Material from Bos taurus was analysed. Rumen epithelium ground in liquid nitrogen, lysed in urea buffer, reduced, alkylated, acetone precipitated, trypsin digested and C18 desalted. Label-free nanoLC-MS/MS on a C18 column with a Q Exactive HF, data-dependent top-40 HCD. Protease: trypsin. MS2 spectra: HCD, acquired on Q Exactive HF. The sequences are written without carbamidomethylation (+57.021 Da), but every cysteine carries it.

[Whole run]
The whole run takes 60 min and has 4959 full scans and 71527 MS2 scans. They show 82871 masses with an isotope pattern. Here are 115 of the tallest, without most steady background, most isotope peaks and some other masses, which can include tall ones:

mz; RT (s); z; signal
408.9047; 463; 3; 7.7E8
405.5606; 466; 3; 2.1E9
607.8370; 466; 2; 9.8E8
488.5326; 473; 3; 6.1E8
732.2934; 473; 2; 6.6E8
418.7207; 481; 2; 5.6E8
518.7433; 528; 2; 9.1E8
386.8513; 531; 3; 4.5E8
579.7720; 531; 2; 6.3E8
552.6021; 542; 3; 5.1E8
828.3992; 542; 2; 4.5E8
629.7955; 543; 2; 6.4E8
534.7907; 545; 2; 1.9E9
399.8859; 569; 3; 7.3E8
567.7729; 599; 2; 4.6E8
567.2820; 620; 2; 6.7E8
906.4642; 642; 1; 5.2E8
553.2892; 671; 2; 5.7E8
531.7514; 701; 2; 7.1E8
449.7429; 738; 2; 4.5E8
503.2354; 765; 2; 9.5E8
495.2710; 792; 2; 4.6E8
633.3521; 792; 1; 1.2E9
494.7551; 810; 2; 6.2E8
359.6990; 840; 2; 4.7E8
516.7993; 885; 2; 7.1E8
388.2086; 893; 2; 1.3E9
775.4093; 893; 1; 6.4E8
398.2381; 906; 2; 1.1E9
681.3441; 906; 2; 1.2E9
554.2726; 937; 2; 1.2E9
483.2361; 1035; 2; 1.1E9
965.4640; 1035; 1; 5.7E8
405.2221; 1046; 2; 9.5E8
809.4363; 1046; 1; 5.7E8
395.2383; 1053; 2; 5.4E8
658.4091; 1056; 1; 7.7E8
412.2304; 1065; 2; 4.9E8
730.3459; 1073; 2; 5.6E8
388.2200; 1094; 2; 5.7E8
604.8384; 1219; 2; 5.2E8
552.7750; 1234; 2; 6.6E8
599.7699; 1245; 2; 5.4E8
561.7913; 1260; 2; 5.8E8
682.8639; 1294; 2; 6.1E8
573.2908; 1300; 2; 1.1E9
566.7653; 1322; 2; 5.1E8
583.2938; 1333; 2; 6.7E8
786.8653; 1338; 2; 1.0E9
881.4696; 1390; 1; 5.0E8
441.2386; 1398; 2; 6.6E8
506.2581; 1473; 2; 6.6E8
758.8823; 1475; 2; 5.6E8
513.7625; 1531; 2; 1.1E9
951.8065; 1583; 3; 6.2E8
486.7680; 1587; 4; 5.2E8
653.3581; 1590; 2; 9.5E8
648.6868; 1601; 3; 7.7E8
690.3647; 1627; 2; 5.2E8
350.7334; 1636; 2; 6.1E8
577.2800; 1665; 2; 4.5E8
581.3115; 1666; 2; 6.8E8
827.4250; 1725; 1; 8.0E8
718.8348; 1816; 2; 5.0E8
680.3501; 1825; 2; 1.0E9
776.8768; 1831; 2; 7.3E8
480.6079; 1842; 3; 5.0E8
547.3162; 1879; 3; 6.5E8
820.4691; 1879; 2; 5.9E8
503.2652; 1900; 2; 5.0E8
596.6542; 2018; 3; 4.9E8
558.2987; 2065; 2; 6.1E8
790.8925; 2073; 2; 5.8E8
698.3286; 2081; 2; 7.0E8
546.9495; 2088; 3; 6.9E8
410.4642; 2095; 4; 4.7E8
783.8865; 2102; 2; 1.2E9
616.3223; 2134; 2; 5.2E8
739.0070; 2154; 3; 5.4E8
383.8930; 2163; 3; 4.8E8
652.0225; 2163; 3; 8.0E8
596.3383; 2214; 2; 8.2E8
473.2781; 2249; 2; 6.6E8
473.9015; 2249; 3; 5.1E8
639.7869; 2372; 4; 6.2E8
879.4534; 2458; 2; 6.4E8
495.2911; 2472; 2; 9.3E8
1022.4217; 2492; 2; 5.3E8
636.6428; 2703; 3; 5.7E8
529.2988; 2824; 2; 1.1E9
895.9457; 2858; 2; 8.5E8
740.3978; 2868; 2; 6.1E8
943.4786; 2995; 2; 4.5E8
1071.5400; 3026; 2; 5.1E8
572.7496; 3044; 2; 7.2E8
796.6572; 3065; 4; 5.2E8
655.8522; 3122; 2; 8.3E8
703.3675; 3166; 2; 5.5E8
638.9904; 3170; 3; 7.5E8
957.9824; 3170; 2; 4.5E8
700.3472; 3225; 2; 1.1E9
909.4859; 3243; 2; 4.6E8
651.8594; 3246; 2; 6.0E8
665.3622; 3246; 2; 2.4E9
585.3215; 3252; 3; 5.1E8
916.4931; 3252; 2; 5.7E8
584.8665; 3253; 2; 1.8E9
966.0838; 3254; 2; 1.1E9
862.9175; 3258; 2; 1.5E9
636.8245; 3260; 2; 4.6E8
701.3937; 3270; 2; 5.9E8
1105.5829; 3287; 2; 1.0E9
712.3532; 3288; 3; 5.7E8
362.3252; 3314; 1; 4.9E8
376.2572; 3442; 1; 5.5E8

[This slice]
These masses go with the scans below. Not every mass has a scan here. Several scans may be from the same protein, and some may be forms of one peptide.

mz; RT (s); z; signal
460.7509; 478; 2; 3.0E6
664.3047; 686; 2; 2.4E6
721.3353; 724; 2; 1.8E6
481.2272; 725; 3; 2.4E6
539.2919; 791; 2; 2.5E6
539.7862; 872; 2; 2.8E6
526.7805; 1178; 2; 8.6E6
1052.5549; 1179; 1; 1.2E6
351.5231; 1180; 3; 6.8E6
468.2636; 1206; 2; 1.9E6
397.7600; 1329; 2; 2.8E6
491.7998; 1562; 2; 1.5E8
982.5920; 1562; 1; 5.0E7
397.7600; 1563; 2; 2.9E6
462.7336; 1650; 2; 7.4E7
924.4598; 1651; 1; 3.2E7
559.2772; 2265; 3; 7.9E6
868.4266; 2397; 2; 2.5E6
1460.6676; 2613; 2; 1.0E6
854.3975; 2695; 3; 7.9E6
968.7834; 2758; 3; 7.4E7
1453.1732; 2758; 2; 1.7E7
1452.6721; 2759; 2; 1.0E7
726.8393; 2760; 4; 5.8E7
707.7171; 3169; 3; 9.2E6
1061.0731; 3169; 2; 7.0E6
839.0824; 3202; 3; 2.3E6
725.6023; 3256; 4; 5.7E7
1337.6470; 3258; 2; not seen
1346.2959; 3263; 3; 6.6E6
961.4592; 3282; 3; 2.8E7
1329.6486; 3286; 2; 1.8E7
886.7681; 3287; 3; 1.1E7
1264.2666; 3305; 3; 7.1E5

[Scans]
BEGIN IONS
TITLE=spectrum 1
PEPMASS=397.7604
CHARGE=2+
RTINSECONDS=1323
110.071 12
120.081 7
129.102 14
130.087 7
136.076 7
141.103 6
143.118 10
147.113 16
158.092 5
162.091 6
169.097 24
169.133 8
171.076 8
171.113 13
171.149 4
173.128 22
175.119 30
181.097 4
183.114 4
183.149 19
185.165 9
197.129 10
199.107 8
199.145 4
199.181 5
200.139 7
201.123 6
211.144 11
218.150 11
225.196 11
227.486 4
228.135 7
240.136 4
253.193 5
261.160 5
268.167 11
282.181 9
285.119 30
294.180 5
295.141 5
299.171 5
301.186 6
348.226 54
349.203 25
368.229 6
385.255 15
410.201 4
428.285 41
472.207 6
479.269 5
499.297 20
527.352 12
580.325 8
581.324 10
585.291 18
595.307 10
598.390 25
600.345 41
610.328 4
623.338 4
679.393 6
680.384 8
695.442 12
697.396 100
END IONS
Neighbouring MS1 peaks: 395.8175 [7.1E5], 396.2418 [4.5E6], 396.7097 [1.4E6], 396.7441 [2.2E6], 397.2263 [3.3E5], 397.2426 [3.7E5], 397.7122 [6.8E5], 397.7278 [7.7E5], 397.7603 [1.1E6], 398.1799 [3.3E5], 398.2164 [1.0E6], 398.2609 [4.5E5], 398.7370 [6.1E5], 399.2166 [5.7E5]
Peak labels: y7 2+ 348.226, y4 428.285, y6 598.390, y1 147.113, y1-H2O 129.102, y5 527.352, y7 695.442, y2 218.150, b3 268.167, b2 197.129, int PLA 282.181, a2 169.133, y1-NH3 130.087, y2-H2O 200.139, y2-NH3 201.123
Hits:
#1 VPAVPLAK (99%)

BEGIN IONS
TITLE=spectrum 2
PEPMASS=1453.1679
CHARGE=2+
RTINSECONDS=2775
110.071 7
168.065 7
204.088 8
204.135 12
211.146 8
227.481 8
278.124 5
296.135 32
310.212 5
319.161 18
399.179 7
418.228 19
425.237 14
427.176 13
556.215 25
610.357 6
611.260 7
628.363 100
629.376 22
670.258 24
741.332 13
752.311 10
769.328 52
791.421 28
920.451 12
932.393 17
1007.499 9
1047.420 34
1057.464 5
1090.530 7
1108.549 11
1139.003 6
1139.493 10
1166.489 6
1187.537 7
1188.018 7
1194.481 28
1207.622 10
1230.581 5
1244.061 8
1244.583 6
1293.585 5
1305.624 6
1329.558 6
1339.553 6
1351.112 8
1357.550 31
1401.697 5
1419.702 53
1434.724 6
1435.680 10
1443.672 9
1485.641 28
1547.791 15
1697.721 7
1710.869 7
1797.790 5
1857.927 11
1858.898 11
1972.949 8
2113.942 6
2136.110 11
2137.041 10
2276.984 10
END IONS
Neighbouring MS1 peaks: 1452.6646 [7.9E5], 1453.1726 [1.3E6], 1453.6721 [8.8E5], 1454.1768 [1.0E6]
Peak labels: y6 628.363, y13 1419.702, b7 769.328, b9 1047.420, b3 296.135, b11 1357.550, b12 1485.641, y7 791.421, b10 1194.481, b5 556.215, b6 670.258, y4 418.228, y3 319.161, b8 932.393, y14 1547.791, int PLVD 425.237, a7 741.332, b4 427.176, y2 204.135, y16-H2O 2+ 920.451, y10 1108.549, y16 1857.927, b19 2276.984, b7-NH3 752.311, y11 1207.622, y9 1007.499, precursor-H2O 2+ 1443.672, int PL 211.146, b23 2+ 1351.112, y17 1972.949, b21 2+ 1244.061, y15 1710.869, b14 1697.721, Imm-H 110.071, b20 2+ 1187.537, y10-H2O 1090.530, a4 399.179, a11 1329.558, b19 2+ 1139.003, b18 2113.942, y12-NH3 1305.624, y6-H2O 610.357, a10 1166.489, b11-H2O 1339.553, y21-H2O 2+ 1230.581, y13-H2O 1401.697, b3-H2O 278.124, b18 2+ 1057.464, int PLV 310.212, b22 2+ 1293.585
Hits:
#1 GTHMENVYDFYKPDVTSEYPLVDGK selected as M+1 (99%)

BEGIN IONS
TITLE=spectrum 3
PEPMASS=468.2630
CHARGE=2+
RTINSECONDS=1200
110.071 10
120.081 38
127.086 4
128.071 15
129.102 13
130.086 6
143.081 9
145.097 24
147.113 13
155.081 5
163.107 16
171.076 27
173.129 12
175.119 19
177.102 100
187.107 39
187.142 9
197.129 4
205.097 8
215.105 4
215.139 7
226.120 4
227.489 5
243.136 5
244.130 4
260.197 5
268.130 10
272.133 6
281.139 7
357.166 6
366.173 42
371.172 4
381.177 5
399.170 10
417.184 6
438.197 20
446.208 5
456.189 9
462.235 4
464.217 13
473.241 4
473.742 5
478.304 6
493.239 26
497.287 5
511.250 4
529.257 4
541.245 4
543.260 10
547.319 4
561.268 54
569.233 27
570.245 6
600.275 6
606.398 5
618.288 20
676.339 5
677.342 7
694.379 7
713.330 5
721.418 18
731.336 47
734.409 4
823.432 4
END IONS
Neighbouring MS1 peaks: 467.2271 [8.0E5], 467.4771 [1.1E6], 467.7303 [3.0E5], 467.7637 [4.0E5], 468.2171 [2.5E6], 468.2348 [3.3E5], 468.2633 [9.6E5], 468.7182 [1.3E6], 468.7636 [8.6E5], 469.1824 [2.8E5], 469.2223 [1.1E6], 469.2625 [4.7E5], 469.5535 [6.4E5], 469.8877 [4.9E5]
Peak labels: a2 187.107, Imm-F 120.081, y6 721.418, y1 147.113, y1-H2O 129.102, y1-NH3 130.086, y4 478.304, y5 606.398, y2 260.197, b6 676.339, b2 215.105, b5 529.257, b5-H2O 511.250
Hits:
#1 DVDKAFLK (99%)

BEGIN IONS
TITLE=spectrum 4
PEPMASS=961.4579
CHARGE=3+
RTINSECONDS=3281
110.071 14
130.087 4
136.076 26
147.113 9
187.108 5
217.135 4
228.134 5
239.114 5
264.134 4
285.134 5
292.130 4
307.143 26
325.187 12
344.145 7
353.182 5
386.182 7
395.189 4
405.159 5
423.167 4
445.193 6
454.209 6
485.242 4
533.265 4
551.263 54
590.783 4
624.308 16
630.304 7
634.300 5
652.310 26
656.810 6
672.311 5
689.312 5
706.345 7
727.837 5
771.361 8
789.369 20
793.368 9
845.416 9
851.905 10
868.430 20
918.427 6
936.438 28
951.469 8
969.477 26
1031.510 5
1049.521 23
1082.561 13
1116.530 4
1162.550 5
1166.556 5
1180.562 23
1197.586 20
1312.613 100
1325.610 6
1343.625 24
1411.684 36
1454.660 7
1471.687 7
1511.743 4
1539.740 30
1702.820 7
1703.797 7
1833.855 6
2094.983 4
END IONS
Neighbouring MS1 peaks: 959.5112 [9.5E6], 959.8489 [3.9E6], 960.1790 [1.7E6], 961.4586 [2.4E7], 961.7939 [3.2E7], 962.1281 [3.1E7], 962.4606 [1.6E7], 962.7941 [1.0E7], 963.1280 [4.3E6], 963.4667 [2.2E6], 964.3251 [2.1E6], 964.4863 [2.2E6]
Peak labels: b12 1312.613, y4 551.263, b13 1411.684, b14 1539.740, y7 936.438, y2 307.143, b9 969.477, Imm-Y 136.076, y5 652.310, y10 1343.625, y9 1180.562, y8 1049.521, y6 789.369, b11 1197.586, b8 868.430, b6 624.308, Imm-H 110.071, b10 1082.561, a4 325.187, b15 2+ 851.905, y1 147.113, y6-H2O 771.361, b9-H2O 951.469, y11-NH3 1454.660, b13 2+ 706.345, y11 1471.687, y6-H2O 2+ 386.182, int LDD 344.145, int TLDD 445.193, y3 454.209, y7-H2O 918.427, y10-H2O 1325.610, b16 1833.855, b12 2+ 656.810, int PFC 405.159, y10 2+ 672.311, int VQ 228.134, b4 353.182, int PFTLDD 689.312, y11-NH3 2+ 727.837, int FH 285.134, b20 2+ 1166.556, y5-H2O 634.300, int HT 239.114, y8-H2O 1031.510, y9-H2O 1162.550, int QY-CO 264.134, y9 2+ 590.783, a14 1511.743, int QY 292.130, y6 2+ 395.189, b9 2+ 485.242, int QYM 423.167, y1-NH3 130.087
Hits:
#1 [-17.0265]-QAGIDRPFTLDDVQYMIFHTPFCK (99%)

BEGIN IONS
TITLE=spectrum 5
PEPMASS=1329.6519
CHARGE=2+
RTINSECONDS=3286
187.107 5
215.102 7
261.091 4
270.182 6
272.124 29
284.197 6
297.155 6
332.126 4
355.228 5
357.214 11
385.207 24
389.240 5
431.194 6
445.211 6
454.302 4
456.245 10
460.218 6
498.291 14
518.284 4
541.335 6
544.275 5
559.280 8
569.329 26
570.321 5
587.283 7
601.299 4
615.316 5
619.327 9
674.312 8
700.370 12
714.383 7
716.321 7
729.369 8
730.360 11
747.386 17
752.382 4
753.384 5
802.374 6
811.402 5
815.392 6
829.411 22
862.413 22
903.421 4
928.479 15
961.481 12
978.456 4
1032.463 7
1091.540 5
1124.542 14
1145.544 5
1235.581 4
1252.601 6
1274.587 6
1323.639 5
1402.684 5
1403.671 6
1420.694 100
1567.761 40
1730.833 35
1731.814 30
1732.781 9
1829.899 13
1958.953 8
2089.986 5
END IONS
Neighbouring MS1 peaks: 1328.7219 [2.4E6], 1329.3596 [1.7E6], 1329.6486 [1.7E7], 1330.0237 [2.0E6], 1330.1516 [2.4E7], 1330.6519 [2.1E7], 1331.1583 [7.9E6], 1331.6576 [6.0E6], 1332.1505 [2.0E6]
Peak labels: y12 1420.694, y13 1567.761, y14 1730.833, b3 272.124, b6 569.329, b4 385.207, b8 829.411, y7 862.413, y6 747.386, b9 928.479, b5 498.291, y9 1124.542, y15 1829.899, b7 700.370, y8 961.481, a4 357.214, y6-NH3 730.360, y5 619.327, y6-H2O 729.369, y16 1958.953, int PAQYVD 674.312, b2 215.102, a6 541.335, y10 1252.601, y12-NH3 1403.671, int LAME 445.211, int PAQY 460.218, int PAQ 297.155, int AMEV 431.194, int VGI 270.182, int GIL 284.197, y11 1323.639, a2 187.107, y12-H2O 1402.684, y17 2089.986, b8-H2O 811.402, y3 389.240, b10 1091.540, int AME 332.126, int ME 261.091, y4 518.284, y10-NH3 1235.581
Hits:
#1 DVGILAMEVYFPAQYVDQTELEK (99%)

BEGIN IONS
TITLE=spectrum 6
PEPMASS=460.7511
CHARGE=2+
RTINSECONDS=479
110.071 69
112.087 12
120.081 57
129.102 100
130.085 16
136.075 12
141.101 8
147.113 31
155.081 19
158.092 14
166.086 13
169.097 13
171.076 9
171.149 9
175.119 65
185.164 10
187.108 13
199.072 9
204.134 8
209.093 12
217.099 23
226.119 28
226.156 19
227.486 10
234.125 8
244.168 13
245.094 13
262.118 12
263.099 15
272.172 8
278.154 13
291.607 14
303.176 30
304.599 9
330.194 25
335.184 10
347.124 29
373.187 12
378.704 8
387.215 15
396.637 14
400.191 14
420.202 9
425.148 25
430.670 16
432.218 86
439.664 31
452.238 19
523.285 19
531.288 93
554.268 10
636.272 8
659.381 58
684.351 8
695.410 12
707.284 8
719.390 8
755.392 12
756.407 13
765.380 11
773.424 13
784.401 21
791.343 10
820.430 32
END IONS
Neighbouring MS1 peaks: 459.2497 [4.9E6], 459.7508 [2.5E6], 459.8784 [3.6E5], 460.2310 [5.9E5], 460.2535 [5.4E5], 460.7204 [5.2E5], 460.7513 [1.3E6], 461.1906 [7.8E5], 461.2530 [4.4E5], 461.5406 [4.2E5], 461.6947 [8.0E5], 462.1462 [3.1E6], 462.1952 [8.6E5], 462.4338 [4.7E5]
Peak labels: y5 531.288, y4 432.218, y1 175.119, y6 659.381, Imm-F 120.081, y3 303.176, y6 2+ 330.194, precursor-NH3 2+ 452.238, y7 2+ 387.215, y1-NH3 158.092, y7 773.424, b2-NH3 245.094, b3-NH3 373.187, Imm-R-NH3 112.087, b2 262.118, y7-NH3 2+ 378.704, a2 234.125
Hits:
#1 FNKVEAGR (99%)

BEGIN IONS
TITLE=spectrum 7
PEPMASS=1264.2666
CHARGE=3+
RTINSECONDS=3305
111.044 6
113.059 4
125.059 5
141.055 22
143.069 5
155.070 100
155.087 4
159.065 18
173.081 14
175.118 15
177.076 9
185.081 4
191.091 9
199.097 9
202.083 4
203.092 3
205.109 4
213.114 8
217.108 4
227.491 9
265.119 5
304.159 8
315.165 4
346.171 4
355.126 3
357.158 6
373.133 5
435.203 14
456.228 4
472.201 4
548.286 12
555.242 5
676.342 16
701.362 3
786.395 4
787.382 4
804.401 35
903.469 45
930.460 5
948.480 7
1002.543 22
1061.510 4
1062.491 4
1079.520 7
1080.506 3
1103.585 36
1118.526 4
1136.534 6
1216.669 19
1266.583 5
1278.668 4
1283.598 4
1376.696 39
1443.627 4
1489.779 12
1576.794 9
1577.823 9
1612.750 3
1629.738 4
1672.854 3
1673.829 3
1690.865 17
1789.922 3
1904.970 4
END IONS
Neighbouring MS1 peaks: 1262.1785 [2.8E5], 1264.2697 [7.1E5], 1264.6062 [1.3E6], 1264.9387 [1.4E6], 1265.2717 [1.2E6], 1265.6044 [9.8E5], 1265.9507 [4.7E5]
Peak labels: y7 903.469, y11 1376.696, y9 1103.585, y6 804.401, y8 1002.543, y10 1216.669, y14 1690.865, y5 676.342, y1 175.118, y3 435.203, y4 548.286, y12 1489.779, y13 1576.794, y2 304.159, b10 1079.520, b9 948.480, b11 1136.534, int QED 373.133, b2 265.119, b12-NH3 1266.583, b9-H2O 930.460, b10-H2O 1061.510, b12 1283.598, int NS 202.083, b15 1629.738, b3-H2O 346.171, int SVQ 315.165, b10-NH3 1062.491, y16 1904.970, int VQED 472.201, b11-H2O 1118.526, y6-H2O 786.395, b13 1443.627, y6-NH3 787.382, int QED-H2O 355.126, b7-H2O 701.362, y14-NH3 1673.829, y14-H2O 1672.854, y15 1789.922
Hits:
#1 YTVGLGQTQMGFCSVQEDVNSLCLTVVQQLMER (99%)

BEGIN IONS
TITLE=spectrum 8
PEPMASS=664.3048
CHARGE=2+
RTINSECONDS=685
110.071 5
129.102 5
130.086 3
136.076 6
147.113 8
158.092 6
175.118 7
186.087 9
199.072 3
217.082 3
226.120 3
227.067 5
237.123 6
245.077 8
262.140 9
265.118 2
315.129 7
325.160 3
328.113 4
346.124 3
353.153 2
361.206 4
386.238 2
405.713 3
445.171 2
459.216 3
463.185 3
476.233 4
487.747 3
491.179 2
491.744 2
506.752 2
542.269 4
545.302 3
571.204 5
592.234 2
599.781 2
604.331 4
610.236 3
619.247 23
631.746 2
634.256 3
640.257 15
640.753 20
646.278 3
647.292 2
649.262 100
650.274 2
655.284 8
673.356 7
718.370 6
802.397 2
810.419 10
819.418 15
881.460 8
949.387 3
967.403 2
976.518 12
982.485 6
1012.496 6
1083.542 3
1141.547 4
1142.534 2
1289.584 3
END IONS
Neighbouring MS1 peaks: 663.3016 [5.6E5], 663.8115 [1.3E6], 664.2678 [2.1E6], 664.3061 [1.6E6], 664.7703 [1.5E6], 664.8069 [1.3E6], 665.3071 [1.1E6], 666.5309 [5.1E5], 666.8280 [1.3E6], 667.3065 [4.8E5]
Peak labels: y7 819.418, y2 262.140, b2 245.077, y1 147.113, y8 982.485, y6 718.370, Imm-Y 136.076, b2-H2O 227.067, y1-H2O 129.102, y9 2+ 542.269, b3-H2O 328.113, y4 476.233, y3 361.206, y5 604.331, y4-NH3 459.216, a2 217.082, b5 610.236, y1-NH3 130.086, b3 346.124, b8-H2O 949.387, y9 1083.542, b5-H2O 592.234, y8 2+ 491.744, y10 2+ 599.781, b8 967.403, y7-NH3 802.397, b4-H2O 491.179
Hits:
#1 EDTYTNKDVDK (99%)

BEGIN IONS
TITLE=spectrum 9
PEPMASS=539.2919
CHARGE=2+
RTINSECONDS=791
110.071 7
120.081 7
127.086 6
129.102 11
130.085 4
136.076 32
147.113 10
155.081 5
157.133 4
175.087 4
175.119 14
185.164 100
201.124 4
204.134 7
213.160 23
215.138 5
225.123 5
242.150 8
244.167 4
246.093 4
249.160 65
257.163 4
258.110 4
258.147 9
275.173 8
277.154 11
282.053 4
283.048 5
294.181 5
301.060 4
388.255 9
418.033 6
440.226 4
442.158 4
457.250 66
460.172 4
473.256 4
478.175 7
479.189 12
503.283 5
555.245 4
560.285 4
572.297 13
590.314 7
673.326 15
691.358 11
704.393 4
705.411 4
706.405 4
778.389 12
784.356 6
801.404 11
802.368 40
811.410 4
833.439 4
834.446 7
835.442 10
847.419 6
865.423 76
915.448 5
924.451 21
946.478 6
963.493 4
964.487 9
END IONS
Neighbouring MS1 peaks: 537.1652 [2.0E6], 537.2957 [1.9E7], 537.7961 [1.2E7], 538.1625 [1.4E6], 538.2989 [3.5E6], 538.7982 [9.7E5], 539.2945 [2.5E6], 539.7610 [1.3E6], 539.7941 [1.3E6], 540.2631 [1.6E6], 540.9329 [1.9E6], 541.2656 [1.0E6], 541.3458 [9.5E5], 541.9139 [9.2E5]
Peak labels: a2 185.164, y8 865.423, b2 213.160, y5-H2O 572.297, y7 778.389, y1-H2O 129.102, y6 691.358, y1 147.113, y2-NH3 258.147, y9 964.487, y3 388.255, y2 275.173, y5 590.314, y9-H2O 946.478, y8-H2O 847.419, y4 503.283, y2-H2O 257.163, y1-NH3 130.085
Hits:
#1 LVSSTSDLQK (99%)

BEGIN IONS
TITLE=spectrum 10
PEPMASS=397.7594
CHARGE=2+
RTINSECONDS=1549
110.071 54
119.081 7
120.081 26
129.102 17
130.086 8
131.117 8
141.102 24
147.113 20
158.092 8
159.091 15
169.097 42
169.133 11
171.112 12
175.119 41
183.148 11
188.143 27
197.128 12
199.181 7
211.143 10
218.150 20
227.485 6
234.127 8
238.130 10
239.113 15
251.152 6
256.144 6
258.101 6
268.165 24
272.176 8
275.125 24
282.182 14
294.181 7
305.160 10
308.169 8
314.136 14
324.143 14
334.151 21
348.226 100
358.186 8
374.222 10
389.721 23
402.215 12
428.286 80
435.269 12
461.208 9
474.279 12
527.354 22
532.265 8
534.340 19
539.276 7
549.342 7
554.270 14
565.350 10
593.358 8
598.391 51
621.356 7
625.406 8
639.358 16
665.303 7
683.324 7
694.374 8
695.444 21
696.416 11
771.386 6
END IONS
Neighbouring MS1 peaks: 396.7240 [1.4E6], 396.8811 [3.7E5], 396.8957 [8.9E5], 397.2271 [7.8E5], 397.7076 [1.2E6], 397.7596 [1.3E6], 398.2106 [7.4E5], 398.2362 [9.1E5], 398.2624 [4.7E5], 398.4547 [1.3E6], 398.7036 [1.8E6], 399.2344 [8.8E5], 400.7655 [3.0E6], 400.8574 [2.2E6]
The same precursor as scan 1, but 4 min later. Shared peaks include scan 1's b3, y1, y2, y4, y5, y6, y7 and y7 2+.
Peak labels: y7 2+ 348.226, y4 428.286, y6 598.391, b3 268.165, y5 527.354, y7 695.444, y2 218.150, y1 147.113, y1-H2O 129.102, int PLA 282.182, b2 197.128, a2 169.133, y1-NH3 130.086, int PAVPLA 549.342
Hits:
#1 VPAVPLAK (99%)

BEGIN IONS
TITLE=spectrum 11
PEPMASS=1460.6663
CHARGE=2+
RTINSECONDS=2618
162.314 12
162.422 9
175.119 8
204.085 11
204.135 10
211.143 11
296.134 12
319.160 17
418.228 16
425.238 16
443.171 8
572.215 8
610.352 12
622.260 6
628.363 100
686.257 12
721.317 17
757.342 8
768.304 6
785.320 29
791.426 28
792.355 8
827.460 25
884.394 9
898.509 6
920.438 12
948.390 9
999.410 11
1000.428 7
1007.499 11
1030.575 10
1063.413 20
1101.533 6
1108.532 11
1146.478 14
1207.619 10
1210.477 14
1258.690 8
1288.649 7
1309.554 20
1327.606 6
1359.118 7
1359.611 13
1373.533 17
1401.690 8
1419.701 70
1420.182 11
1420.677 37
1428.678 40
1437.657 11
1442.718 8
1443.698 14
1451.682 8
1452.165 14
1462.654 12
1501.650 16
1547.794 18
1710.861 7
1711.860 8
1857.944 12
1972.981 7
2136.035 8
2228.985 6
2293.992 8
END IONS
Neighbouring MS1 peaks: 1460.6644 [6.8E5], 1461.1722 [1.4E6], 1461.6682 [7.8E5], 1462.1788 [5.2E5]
Peak labels: y6 628.363, y13 1419.701, precursor-CH4SO 2+ 1428.678, b7 785.320, y7 791.426, b9 1063.413, b11-CH4SO 1309.554, y14 1547.794, b11 1373.533, y3 319.160, y4 418.228, b12 1501.650, int PLVD 425.238, b10-CH4SO 1146.478, precursor-NH3 2+ 1452.165, b10 1210.477, b23 2+ isotope 1359.611, y16 1857.944, y6-H2O 610.352, b6 686.257, b3 296.134, y9 1007.499, y10 1108.532, b9-CH4SO 999.410, int PL 211.143, y11 1207.619, y2 204.135, b8-CH4SO 884.394, b8 948.390, b4 443.171, y13-H2O 1401.690, b5 572.215, precursor-H2O 2+ 1451.682, y18 2136.035, y15 isotope 1711.860, y17 1972.981, y15 1710.861, b23 2+ 1359.118, b7-NH3 768.304, b19-CH4SO 2228.985, b6-CH4SO 622.260
Hits:
#1 GTHM[+15.9949]ENVYDFYKPDVTSEYPLVDGK (99%)

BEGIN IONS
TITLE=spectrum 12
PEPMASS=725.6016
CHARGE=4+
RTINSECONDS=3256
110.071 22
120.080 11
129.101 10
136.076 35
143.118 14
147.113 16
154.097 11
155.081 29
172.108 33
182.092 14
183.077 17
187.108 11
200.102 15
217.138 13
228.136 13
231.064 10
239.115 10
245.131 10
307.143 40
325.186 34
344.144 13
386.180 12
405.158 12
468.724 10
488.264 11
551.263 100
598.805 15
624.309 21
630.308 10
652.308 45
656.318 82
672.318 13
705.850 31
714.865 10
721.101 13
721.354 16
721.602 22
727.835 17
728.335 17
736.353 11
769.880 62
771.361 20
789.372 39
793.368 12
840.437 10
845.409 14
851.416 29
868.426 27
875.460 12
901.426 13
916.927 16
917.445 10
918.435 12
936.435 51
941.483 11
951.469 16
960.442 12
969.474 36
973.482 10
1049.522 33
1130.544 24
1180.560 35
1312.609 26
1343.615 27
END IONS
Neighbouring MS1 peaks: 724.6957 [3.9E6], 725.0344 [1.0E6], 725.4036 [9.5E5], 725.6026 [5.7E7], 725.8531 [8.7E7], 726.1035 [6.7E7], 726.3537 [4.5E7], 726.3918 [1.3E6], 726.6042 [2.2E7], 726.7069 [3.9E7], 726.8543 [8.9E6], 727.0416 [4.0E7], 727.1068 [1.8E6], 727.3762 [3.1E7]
Against scan 4, the neutral mass is about 17.03 Da heavier. The peaks in common include scan 4's y4, y5, y6, y7, y8, y9, y10 and y10 2+. Moved by the same mass, divided by the ion's charge: that scan's b13 2+ to 714.865.
Peak labels: y4 551.263, b12-H2O 2+ 656.318, b14-H2O 2+ 769.880, y7 936.435, y5 652.308, y2 307.143, y6 789.372, b9-NH3 969.474, y9 1180.560, Imm-Y 136.076, y8 1049.522, a2 172.108, b13-H2O 2+ 705.850, b15-H2O 2+ 851.416, b8-NH3 868.426, y10 1343.615, b12-NH3 1312.609, Imm-H 110.071, precursor-H2O 4+ 2nd isotope 721.602, b6-NH3 624.309, y6-H2O 771.361, b2-NH3 183.077, y11-NH3 2+ isotope 728.335, y11-NH3 2+ 727.835, precursor-H2O 4+ isotope 721.354, b16-H2O 2+ 916.927, y1 147.113, b11-H2O 2+ 598.805, b2 200.102, b2-H2O 182.092, int VQ 228.136, y10 2+ 672.318, precursor-H2O 4+ 721.101, int LDD 344.144, y6-H2O 2+ 386.180, b23 3+ 918.435, int PFC 405.158, y11 2+ 736.353, Imm-F 120.080, int PF 245.131, y7 2+ 468.724, b3-H2O 239.115, b13 2+ 714.865, b17-H2O 2+ 973.482, y1-H2O 129.101
Hits:
#1 QAGIDRPFTLDDVQYMIFHTPFCK (99%)

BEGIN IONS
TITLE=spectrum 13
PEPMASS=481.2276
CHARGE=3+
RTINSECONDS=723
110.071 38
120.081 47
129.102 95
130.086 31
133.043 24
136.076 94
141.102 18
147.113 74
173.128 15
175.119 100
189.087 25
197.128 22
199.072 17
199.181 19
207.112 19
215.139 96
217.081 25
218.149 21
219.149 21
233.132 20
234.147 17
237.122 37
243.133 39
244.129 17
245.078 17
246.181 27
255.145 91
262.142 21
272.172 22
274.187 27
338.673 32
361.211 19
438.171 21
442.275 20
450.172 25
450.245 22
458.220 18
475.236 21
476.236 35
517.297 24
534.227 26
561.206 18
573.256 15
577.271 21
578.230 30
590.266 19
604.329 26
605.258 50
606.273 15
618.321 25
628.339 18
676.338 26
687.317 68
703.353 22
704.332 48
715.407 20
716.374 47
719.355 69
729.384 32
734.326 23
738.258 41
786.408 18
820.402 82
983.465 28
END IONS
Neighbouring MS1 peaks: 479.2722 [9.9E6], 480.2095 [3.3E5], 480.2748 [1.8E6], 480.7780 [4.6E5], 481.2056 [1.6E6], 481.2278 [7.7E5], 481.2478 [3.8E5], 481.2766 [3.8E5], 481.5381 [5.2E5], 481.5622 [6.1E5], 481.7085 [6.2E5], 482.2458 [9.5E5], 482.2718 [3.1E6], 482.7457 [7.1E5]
Compared with scan 8, the neutral mass is about 114.07 Da heavier. The peaks in common include scan 8's y1, y2, y3, y4 and y5.
Peak labels: a2 215.139, y1-H2O 129.102, Imm-Y 136.076, y7 820.402, y1 147.113, y6 719.355, b2 243.133, y4 476.236, y1-NH3 130.086, y8 983.465, y5 604.329, y2 262.142, y3 361.211, y4-H2O 458.220, y2-H2O 244.129
Hits:
#1 LEDTYTN[+0.9840]KDVDK (99%)

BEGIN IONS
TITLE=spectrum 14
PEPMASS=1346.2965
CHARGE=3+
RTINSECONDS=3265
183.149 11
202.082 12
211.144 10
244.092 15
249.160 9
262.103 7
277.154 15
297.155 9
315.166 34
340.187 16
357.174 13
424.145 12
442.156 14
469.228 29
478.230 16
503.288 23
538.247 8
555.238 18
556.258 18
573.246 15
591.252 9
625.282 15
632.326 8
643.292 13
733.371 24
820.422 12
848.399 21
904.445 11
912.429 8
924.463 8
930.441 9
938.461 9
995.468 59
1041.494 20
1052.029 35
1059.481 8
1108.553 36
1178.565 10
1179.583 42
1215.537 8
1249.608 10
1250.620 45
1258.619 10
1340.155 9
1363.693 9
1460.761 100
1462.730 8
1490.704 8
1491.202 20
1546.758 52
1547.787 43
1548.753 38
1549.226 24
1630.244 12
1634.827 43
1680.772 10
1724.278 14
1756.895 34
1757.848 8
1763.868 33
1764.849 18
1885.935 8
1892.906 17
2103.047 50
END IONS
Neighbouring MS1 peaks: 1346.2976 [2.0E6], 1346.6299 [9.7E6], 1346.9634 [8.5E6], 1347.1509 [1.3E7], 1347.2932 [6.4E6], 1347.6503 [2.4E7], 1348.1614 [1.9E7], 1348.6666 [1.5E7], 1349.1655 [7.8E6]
Peak labels: b3 315.166, y5 503.288, y28 2+ isotope 1491.202, y10 1041.494, b4 478.230, b2 202.082, y9 904.445, y12 1249.608, y11 1178.565, b3-H2O 297.155, y28 2+ 1490.704
Hits:
#1 NSLYLSTYN[+0.9840]GNMYTSSLYGCLASLLAHHSAQDLAGSR (65%)
#2 NSLYLSTYNGN[+0.9840]MYTSSLYGCLASLLAHHSAQDLAGSR (15%)
#3 NSLYLSTYNGNMYTSSLYGCLASLLAHHSAQDLAGSR selected as M+1 (10%)

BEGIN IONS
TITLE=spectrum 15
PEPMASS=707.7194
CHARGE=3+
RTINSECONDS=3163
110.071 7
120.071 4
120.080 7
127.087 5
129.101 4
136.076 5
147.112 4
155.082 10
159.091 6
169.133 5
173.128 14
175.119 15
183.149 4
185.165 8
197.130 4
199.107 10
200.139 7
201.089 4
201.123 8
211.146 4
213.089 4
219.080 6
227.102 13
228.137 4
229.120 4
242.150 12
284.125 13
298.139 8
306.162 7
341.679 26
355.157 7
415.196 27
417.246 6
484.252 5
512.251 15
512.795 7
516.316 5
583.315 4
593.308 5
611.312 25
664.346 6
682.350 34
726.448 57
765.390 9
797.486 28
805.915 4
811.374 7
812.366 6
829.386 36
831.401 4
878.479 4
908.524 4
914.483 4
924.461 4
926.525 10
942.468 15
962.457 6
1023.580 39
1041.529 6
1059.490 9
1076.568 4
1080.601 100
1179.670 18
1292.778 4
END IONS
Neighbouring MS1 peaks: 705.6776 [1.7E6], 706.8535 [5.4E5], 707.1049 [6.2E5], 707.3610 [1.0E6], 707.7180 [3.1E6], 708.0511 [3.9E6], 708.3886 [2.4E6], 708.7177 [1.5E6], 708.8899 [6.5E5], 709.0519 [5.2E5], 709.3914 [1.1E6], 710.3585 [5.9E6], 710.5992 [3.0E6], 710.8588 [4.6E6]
Peak labels: y10 1080.601, y6 726.448, y9 1023.580, b10 829.386, b9 682.350, y7 797.486, b8 611.312, y11 1179.670, b11 942.468, y1 175.119, int PE 227.102, int GPE 284.125, int AVA 242.150, y8 926.525, int GP 155.082, b2 199.107, b10-CH4SO 765.390, int PEA 298.139, b10-H2O 811.374, y3 417.246, b12 1041.529, int AM[+15.9949] 219.080, b9-H2O 664.346, b8-H2O 593.308, int GP-CO 127.087, y4 516.316, y8-H2O 908.524, int PL-CO 183.149, a8 583.315, a3 228.137, b11-H2O 924.461, int EA 201.089, int PL 211.146
Hits:
#1 PTGGAGAVAM[+15.9949]LVGPEAPLVLER (99%)

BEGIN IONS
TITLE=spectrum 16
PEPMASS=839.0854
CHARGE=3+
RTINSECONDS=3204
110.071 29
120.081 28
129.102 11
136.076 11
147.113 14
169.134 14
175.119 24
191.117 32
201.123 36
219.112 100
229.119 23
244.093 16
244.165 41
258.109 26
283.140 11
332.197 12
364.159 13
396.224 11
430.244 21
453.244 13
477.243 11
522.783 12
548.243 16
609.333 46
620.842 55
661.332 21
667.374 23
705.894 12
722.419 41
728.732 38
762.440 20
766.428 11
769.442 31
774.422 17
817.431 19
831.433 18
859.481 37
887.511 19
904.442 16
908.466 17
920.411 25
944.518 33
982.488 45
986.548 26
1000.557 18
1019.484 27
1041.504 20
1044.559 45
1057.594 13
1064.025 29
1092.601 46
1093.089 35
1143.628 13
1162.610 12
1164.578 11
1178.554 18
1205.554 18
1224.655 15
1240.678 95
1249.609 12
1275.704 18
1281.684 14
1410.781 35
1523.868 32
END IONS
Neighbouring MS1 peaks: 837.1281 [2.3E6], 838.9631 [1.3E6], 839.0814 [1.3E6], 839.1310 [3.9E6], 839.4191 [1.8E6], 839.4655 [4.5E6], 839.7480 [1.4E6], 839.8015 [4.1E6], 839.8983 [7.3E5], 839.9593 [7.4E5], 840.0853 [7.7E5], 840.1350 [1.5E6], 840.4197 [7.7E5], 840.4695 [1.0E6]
Peak labels: y19 2+ 982.488, y20 2+ 1064.025, Imm-H 110.071, b3-H2O 258.109, y1 175.119, y10 1041.504, y8 817.431, y11 1178.554, y9 904.442, y12 1249.609, Imm-Y 136.076
Hits:
#1 TSSLYGCLASLLAHHSAQDLAGSR (90%)

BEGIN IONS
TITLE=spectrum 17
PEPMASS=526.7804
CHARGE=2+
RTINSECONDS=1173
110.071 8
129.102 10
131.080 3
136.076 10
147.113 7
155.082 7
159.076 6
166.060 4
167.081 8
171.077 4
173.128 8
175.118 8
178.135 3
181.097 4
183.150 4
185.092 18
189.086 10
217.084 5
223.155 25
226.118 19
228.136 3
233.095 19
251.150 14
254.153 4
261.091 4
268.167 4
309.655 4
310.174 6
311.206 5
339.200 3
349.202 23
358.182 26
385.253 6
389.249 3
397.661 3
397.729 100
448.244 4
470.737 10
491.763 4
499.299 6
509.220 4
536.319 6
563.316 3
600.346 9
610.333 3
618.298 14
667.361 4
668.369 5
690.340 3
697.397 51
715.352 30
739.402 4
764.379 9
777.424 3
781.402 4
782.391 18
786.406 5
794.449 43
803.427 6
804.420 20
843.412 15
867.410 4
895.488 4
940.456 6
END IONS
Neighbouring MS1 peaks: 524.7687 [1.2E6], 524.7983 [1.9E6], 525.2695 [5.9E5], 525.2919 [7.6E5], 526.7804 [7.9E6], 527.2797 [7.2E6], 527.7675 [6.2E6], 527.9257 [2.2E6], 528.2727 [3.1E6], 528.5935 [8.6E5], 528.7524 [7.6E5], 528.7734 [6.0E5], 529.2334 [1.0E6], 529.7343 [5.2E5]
Peak labels: y1-H2O 129.102, y6-NH3 764.379, y1 147.113, b2 159.076, y4 536.319, y6 781.402, y5 667.361, b3-H2O 254.153, a2 131.080, y3 389.249
Hits:
#1 ASLNMFNKK (90%)

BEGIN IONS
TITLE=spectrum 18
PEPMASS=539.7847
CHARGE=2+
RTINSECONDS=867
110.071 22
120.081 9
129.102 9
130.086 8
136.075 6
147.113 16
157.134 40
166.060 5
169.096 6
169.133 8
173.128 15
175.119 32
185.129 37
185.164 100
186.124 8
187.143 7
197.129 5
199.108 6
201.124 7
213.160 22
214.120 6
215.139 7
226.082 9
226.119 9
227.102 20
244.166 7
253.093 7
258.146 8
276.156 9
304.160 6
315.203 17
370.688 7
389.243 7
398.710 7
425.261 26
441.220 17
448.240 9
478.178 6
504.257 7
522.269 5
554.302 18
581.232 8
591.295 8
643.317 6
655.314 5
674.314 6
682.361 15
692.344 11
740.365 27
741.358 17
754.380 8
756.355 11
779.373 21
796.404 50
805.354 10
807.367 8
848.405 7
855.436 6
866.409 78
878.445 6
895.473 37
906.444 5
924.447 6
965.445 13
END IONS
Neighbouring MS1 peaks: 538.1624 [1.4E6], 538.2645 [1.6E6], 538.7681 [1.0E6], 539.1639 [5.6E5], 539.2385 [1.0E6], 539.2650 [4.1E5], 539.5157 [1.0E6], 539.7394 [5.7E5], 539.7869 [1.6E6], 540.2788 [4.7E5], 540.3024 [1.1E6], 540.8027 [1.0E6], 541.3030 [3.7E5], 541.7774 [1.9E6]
Against scan 9, this peptide measures about 0.99 Da heavier. Shared peaks include that scan's b2 and y1. Moved by the same mass: that scan's y2 to 276.156, y3 to 389.243, y4 to 504.257, y5 to 591.295, y6 to 692.344.
Peak labels: a2 185.164, y8 866.409, b2 213.160, y7 779.373, y1 147.113, y6 692.344, y1-H2O 129.102, y2 276.156, y2-H2O 258.146, y5 591.295, y1-NH3 130.086, y3 389.243, y8-H2O 848.405, y4 504.257
Hits:
#1 LVSSTSDLQ[+0.9840]K (99%)

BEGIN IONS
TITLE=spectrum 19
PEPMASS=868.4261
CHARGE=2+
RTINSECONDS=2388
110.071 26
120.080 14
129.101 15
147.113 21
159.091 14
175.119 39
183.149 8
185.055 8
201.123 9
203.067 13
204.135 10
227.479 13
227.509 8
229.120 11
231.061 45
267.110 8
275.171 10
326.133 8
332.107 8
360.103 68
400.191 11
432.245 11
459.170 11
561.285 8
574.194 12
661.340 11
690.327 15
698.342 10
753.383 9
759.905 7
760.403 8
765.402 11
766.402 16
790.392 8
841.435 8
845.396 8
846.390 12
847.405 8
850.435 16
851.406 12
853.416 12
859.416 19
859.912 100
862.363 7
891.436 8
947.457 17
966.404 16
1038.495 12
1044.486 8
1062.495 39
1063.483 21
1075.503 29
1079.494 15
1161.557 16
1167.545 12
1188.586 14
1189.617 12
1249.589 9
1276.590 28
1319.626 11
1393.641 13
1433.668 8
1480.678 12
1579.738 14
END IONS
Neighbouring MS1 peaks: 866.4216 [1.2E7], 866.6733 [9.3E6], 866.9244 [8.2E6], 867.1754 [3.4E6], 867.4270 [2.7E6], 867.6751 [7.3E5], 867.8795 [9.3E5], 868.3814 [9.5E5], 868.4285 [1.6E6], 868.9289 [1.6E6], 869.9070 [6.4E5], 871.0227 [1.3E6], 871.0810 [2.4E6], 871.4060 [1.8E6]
Peak labels: precursor-NH3 2+ 859.912, y1 175.119, b9 1075.503, precursor-H2O 2+ 859.416, y13 1579.738, b10 1188.586, Imm-F 120.080, y11 1393.641, y12 1480.678, y9 1167.545, y8 1038.495, y5 661.340, b11 1319.626, y3-NH3 400.191, b6 698.342, y6 790.392, y7 891.436, b12 1433.668
Hits:
#1 RVSPEEFTEIMNQR (99%)

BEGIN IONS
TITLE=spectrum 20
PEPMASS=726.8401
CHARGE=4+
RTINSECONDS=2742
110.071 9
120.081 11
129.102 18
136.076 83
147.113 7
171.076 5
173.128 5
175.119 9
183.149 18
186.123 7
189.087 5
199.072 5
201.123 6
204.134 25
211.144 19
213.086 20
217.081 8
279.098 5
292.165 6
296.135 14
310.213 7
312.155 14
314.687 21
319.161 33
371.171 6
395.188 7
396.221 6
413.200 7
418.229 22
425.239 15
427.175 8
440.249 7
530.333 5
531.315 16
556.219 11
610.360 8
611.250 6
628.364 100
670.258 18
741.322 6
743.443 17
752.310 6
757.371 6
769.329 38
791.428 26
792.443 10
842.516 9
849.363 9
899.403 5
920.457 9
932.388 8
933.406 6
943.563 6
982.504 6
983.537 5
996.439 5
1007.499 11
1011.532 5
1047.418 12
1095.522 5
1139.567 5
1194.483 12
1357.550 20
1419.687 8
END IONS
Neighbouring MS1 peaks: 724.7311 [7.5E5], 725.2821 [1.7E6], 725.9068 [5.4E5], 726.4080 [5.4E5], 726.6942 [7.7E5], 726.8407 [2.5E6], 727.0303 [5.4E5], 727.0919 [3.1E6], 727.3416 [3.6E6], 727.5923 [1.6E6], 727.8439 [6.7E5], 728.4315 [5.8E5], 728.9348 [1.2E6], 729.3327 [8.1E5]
Compared with scan 11, the neutral mass is about 15.99 Da lighter. Shared peaks include that scan's b3, y2, y3, y4, y6, y7, y9 and y13. Shifted by that mass: scan 11's b4 to 427.175, b5 to 556.219, b6 to 670.258, b7 to 769.329, b8 to 932.388.
Peak labels: y6 628.364, Imm-Y 136.076, b7 769.329, y3 319.161, y7 791.428, y2 204.134, y4 418.229, y6 2+ 314.687, b11 1357.550, int PD 213.086, int PL 211.144, y1-H2O 129.102, int PL-CO 183.149, b6 670.258, y5 531.315, int PLVD 425.239, b3 296.135, int PDV 312.155, b10 1194.483, b9 1047.418, y9 1007.499, Imm-F 120.081, b5 556.219, Imm-H 110.071, b14 2+ 849.363, b4 427.175, y6-H2O 610.360, y13 1419.687, int SE 217.081, b8 932.388, int PLV 310.213, y1 147.113, int PDVT 413.200, y2-H2O 186.123, int KPDV 440.249, int VT 201.123, int YK 292.165, y7 2+ 396.221, b7-NH3 752.310, int SE-H2O 199.072, int TS-H2O 171.076, int YD 279.098, int VT-CO 173.128, int TS 189.087
Hits:
#1 GTHMENVYDFYKPDVTSEYPLVDGK (99%)

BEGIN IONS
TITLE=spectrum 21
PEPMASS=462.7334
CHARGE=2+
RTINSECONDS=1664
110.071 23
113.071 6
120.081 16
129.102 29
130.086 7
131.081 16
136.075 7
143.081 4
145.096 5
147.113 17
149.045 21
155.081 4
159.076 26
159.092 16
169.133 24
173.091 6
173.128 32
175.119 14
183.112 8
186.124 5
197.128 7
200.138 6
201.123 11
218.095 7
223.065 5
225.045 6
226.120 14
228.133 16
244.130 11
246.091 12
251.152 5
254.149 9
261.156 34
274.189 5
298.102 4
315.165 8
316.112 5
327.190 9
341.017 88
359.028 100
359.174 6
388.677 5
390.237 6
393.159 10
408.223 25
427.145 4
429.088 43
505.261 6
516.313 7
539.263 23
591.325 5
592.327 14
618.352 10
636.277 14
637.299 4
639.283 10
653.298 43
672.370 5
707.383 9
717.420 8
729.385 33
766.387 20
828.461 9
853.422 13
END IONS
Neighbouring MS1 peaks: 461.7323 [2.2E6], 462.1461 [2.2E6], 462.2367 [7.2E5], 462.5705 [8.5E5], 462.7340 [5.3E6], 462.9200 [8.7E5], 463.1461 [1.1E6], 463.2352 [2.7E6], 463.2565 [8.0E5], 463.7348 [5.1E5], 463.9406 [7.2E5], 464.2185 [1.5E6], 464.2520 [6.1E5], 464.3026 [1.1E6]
Against scan 17, this peptide measures about 128.09 Da lighter. The peaks in common include that scan's b2 and y1. Moved by the same mass: scan 17's y3 to 261.156 (y2 here), y4 to 408.223 (y3 here), y5 to 539.263 (y4 here), y6 to 653.298 (y5 here).
Peak labels: y5 653.298, y2 261.156, y1-H2O 129.102, b2 159.076, y3 408.223, y4 539.263, y6 766.387, y1 147.113, a2 131.081, Imm-F 120.081, y5-NH3 636.277, y7 853.422, y2-NH3 244.130, int NMF 393.159, b3-H2O 254.149, int SLN 315.165, y1-NH3 130.086, int LNM 359.174
Hits:
#1 ASLNMFNK (99%)

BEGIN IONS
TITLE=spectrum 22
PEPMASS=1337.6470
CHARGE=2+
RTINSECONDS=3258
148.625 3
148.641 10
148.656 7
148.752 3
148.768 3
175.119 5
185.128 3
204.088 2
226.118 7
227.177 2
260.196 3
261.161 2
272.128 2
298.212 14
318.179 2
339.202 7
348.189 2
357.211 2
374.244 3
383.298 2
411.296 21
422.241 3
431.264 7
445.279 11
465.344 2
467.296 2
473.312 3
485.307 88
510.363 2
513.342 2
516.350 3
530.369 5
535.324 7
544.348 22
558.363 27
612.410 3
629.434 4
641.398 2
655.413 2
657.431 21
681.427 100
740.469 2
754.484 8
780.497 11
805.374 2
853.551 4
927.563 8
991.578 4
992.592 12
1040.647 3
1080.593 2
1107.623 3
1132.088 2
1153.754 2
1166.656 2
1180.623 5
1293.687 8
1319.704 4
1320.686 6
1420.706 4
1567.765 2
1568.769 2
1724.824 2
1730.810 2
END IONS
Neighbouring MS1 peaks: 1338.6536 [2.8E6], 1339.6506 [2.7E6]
Compared with scan 5, the neutral mass is about 15.99 Da heavier. Shared peaks include scan 5's b3, y12, y13 and y14.
Peak labels: y12 1420.706, y13 isotope 1568.769, y13 1567.765, b3 272.128, y14 1730.810
Hits:
#1 DVGILAM[+15.9949]EVYFPAQYVDQTELEK (60%)

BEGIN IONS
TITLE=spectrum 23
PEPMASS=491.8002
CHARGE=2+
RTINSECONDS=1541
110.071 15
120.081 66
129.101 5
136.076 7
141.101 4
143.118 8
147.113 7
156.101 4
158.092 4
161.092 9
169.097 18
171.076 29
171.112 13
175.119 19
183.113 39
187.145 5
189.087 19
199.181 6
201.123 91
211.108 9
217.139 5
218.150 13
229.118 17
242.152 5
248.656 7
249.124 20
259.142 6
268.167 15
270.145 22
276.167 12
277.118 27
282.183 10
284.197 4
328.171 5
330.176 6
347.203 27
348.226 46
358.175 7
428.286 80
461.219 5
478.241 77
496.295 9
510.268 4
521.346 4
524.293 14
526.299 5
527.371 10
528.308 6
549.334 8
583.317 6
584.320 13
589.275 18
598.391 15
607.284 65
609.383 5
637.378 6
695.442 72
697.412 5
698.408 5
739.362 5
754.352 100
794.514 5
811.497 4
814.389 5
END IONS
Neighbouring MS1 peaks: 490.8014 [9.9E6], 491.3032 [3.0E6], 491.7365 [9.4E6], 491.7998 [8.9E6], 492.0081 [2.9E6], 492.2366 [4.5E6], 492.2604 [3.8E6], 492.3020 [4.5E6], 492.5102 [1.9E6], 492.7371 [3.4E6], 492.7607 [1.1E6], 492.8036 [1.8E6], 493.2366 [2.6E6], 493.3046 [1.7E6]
Compared with scan 1, this peptide measures about 188.08 Da heavier. Shared peaks include that scan's y1, y2, y4, y6, y7 and y7 2+.
Peak labels: y2-NH3 201.123, y4 428.286, y7 695.442, y7 2+ 348.226, b2-H2O 171.076, b3-H2O 270.145, b2 189.087, y6 598.391, int VPA 268.167, y2 218.150, int PLA 282.183, a2 161.092, y1 147.113, y1-H2O 129.101, y8 794.514
Hits:
#1 STVPAVPLAK (99%)

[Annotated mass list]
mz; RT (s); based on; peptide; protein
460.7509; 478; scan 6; FNKVEAGR; HMGCS2
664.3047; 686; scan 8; EDTYTNKDVDK; HMGCS2
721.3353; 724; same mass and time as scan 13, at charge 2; LEDTYTN[+0.9840]KDVDK; HMGCS2
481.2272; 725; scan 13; LEDTYTN[+0.9840]KDVDK; HMGCS2
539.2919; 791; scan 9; LVSSTSDLQK; HMGCS2
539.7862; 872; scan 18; LVSSTSDLQ[+0.9840]K; HMGCS2
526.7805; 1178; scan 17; ASLNMFNKK; HMGCS2
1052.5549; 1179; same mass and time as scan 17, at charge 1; ASLNMFNKK; HMGCS2
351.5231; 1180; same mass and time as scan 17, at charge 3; ASLNMFNKK; HMGCS2
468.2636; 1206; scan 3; DVDKAFLK; HMGCS2
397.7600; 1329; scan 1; VPAVPLAK; HMGCS2
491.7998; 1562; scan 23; STVPAVPLAK; HMGCS2
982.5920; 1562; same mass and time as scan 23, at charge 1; STVPAVPLAK; HMGCS2
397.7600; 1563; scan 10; VPAVPLAK; HMGCS2
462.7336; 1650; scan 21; ASLNMFNK; HMGCS2
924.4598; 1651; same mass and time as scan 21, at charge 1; ASLNMFNK; HMGCS2
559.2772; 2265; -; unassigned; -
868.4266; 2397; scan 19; RVSPEEFTEIMNQR; HMGCS2
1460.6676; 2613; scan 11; GTHM[+15.9949]ENVYDFYKPDVTSEYPLVDGK; HMGCS2
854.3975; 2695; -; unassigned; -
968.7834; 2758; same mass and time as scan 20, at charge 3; GTHMENVYDFYKPDVTSEYPLVDGK; HMGCS2
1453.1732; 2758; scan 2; GTHMENVYDFYKPDVTSEYPLVDGK selected as M+1; HMGCS2
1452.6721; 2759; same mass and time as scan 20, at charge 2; GTHMENVYDFYKPDVTSEYPLVDGK; HMGCS2
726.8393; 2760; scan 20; GTHMENVYDFYKPDVTSEYPLVDGK; HMGCS2
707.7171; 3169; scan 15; PTGGAGAVAM[+15.9949]LVGPEAPLVLER; HMGCS2
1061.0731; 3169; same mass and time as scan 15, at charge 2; PTGGAGAVAM[+15.9949]LVGPEAPLVLER; HMGCS2
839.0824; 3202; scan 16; TSSLYGCLASLLAHHSAQDLAGSR; HMGCS2
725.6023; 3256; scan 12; QAGIDRPFTLDDVQYMIFHTPFCK; HMGCS2
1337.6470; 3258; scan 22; DVGILAM[+15.9949]EVYFPAQYVDQTELEK (uncertain); HMGCS2, if the peptide is right
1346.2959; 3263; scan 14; NSLYLSTYN[+0.9840]GNMYTSSLYGCLASLLAHHSAQDLAGSR (uncertain); HMGCS2
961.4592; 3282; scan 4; [-17.0265]-QAGIDRPFTLDDVQYMIFHTPFCK; HMGCS2
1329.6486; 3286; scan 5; DVGILAMEVYFPAQYVDQTELEK; HMGCS2
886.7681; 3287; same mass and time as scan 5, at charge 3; DVGILAMEVYFPAQYVDQTELEK; HMGCS2
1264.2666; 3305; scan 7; YTVGLGQTQMGFCSVQEDVNSLCLTVVQQLMER; HMGCS2

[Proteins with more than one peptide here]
- Scans 1, 2, 3, 4, 5, 6, 7, 8, 9, 10, 11, 12, 13, 14, 15, 16, 17, 18, 19, 20, 21 and 23: 17 peptides of Hydroxymethylglutaryl-CoA synthase, mitochondrial (HMGCS2, Q2KIE6). These scans cover residues 37-46, 53-116, 207-228, 232-256, 283-306, 343-367, 370-406, 438-447 and 454-467 of its 508 residues. Scan 22 may belong here too.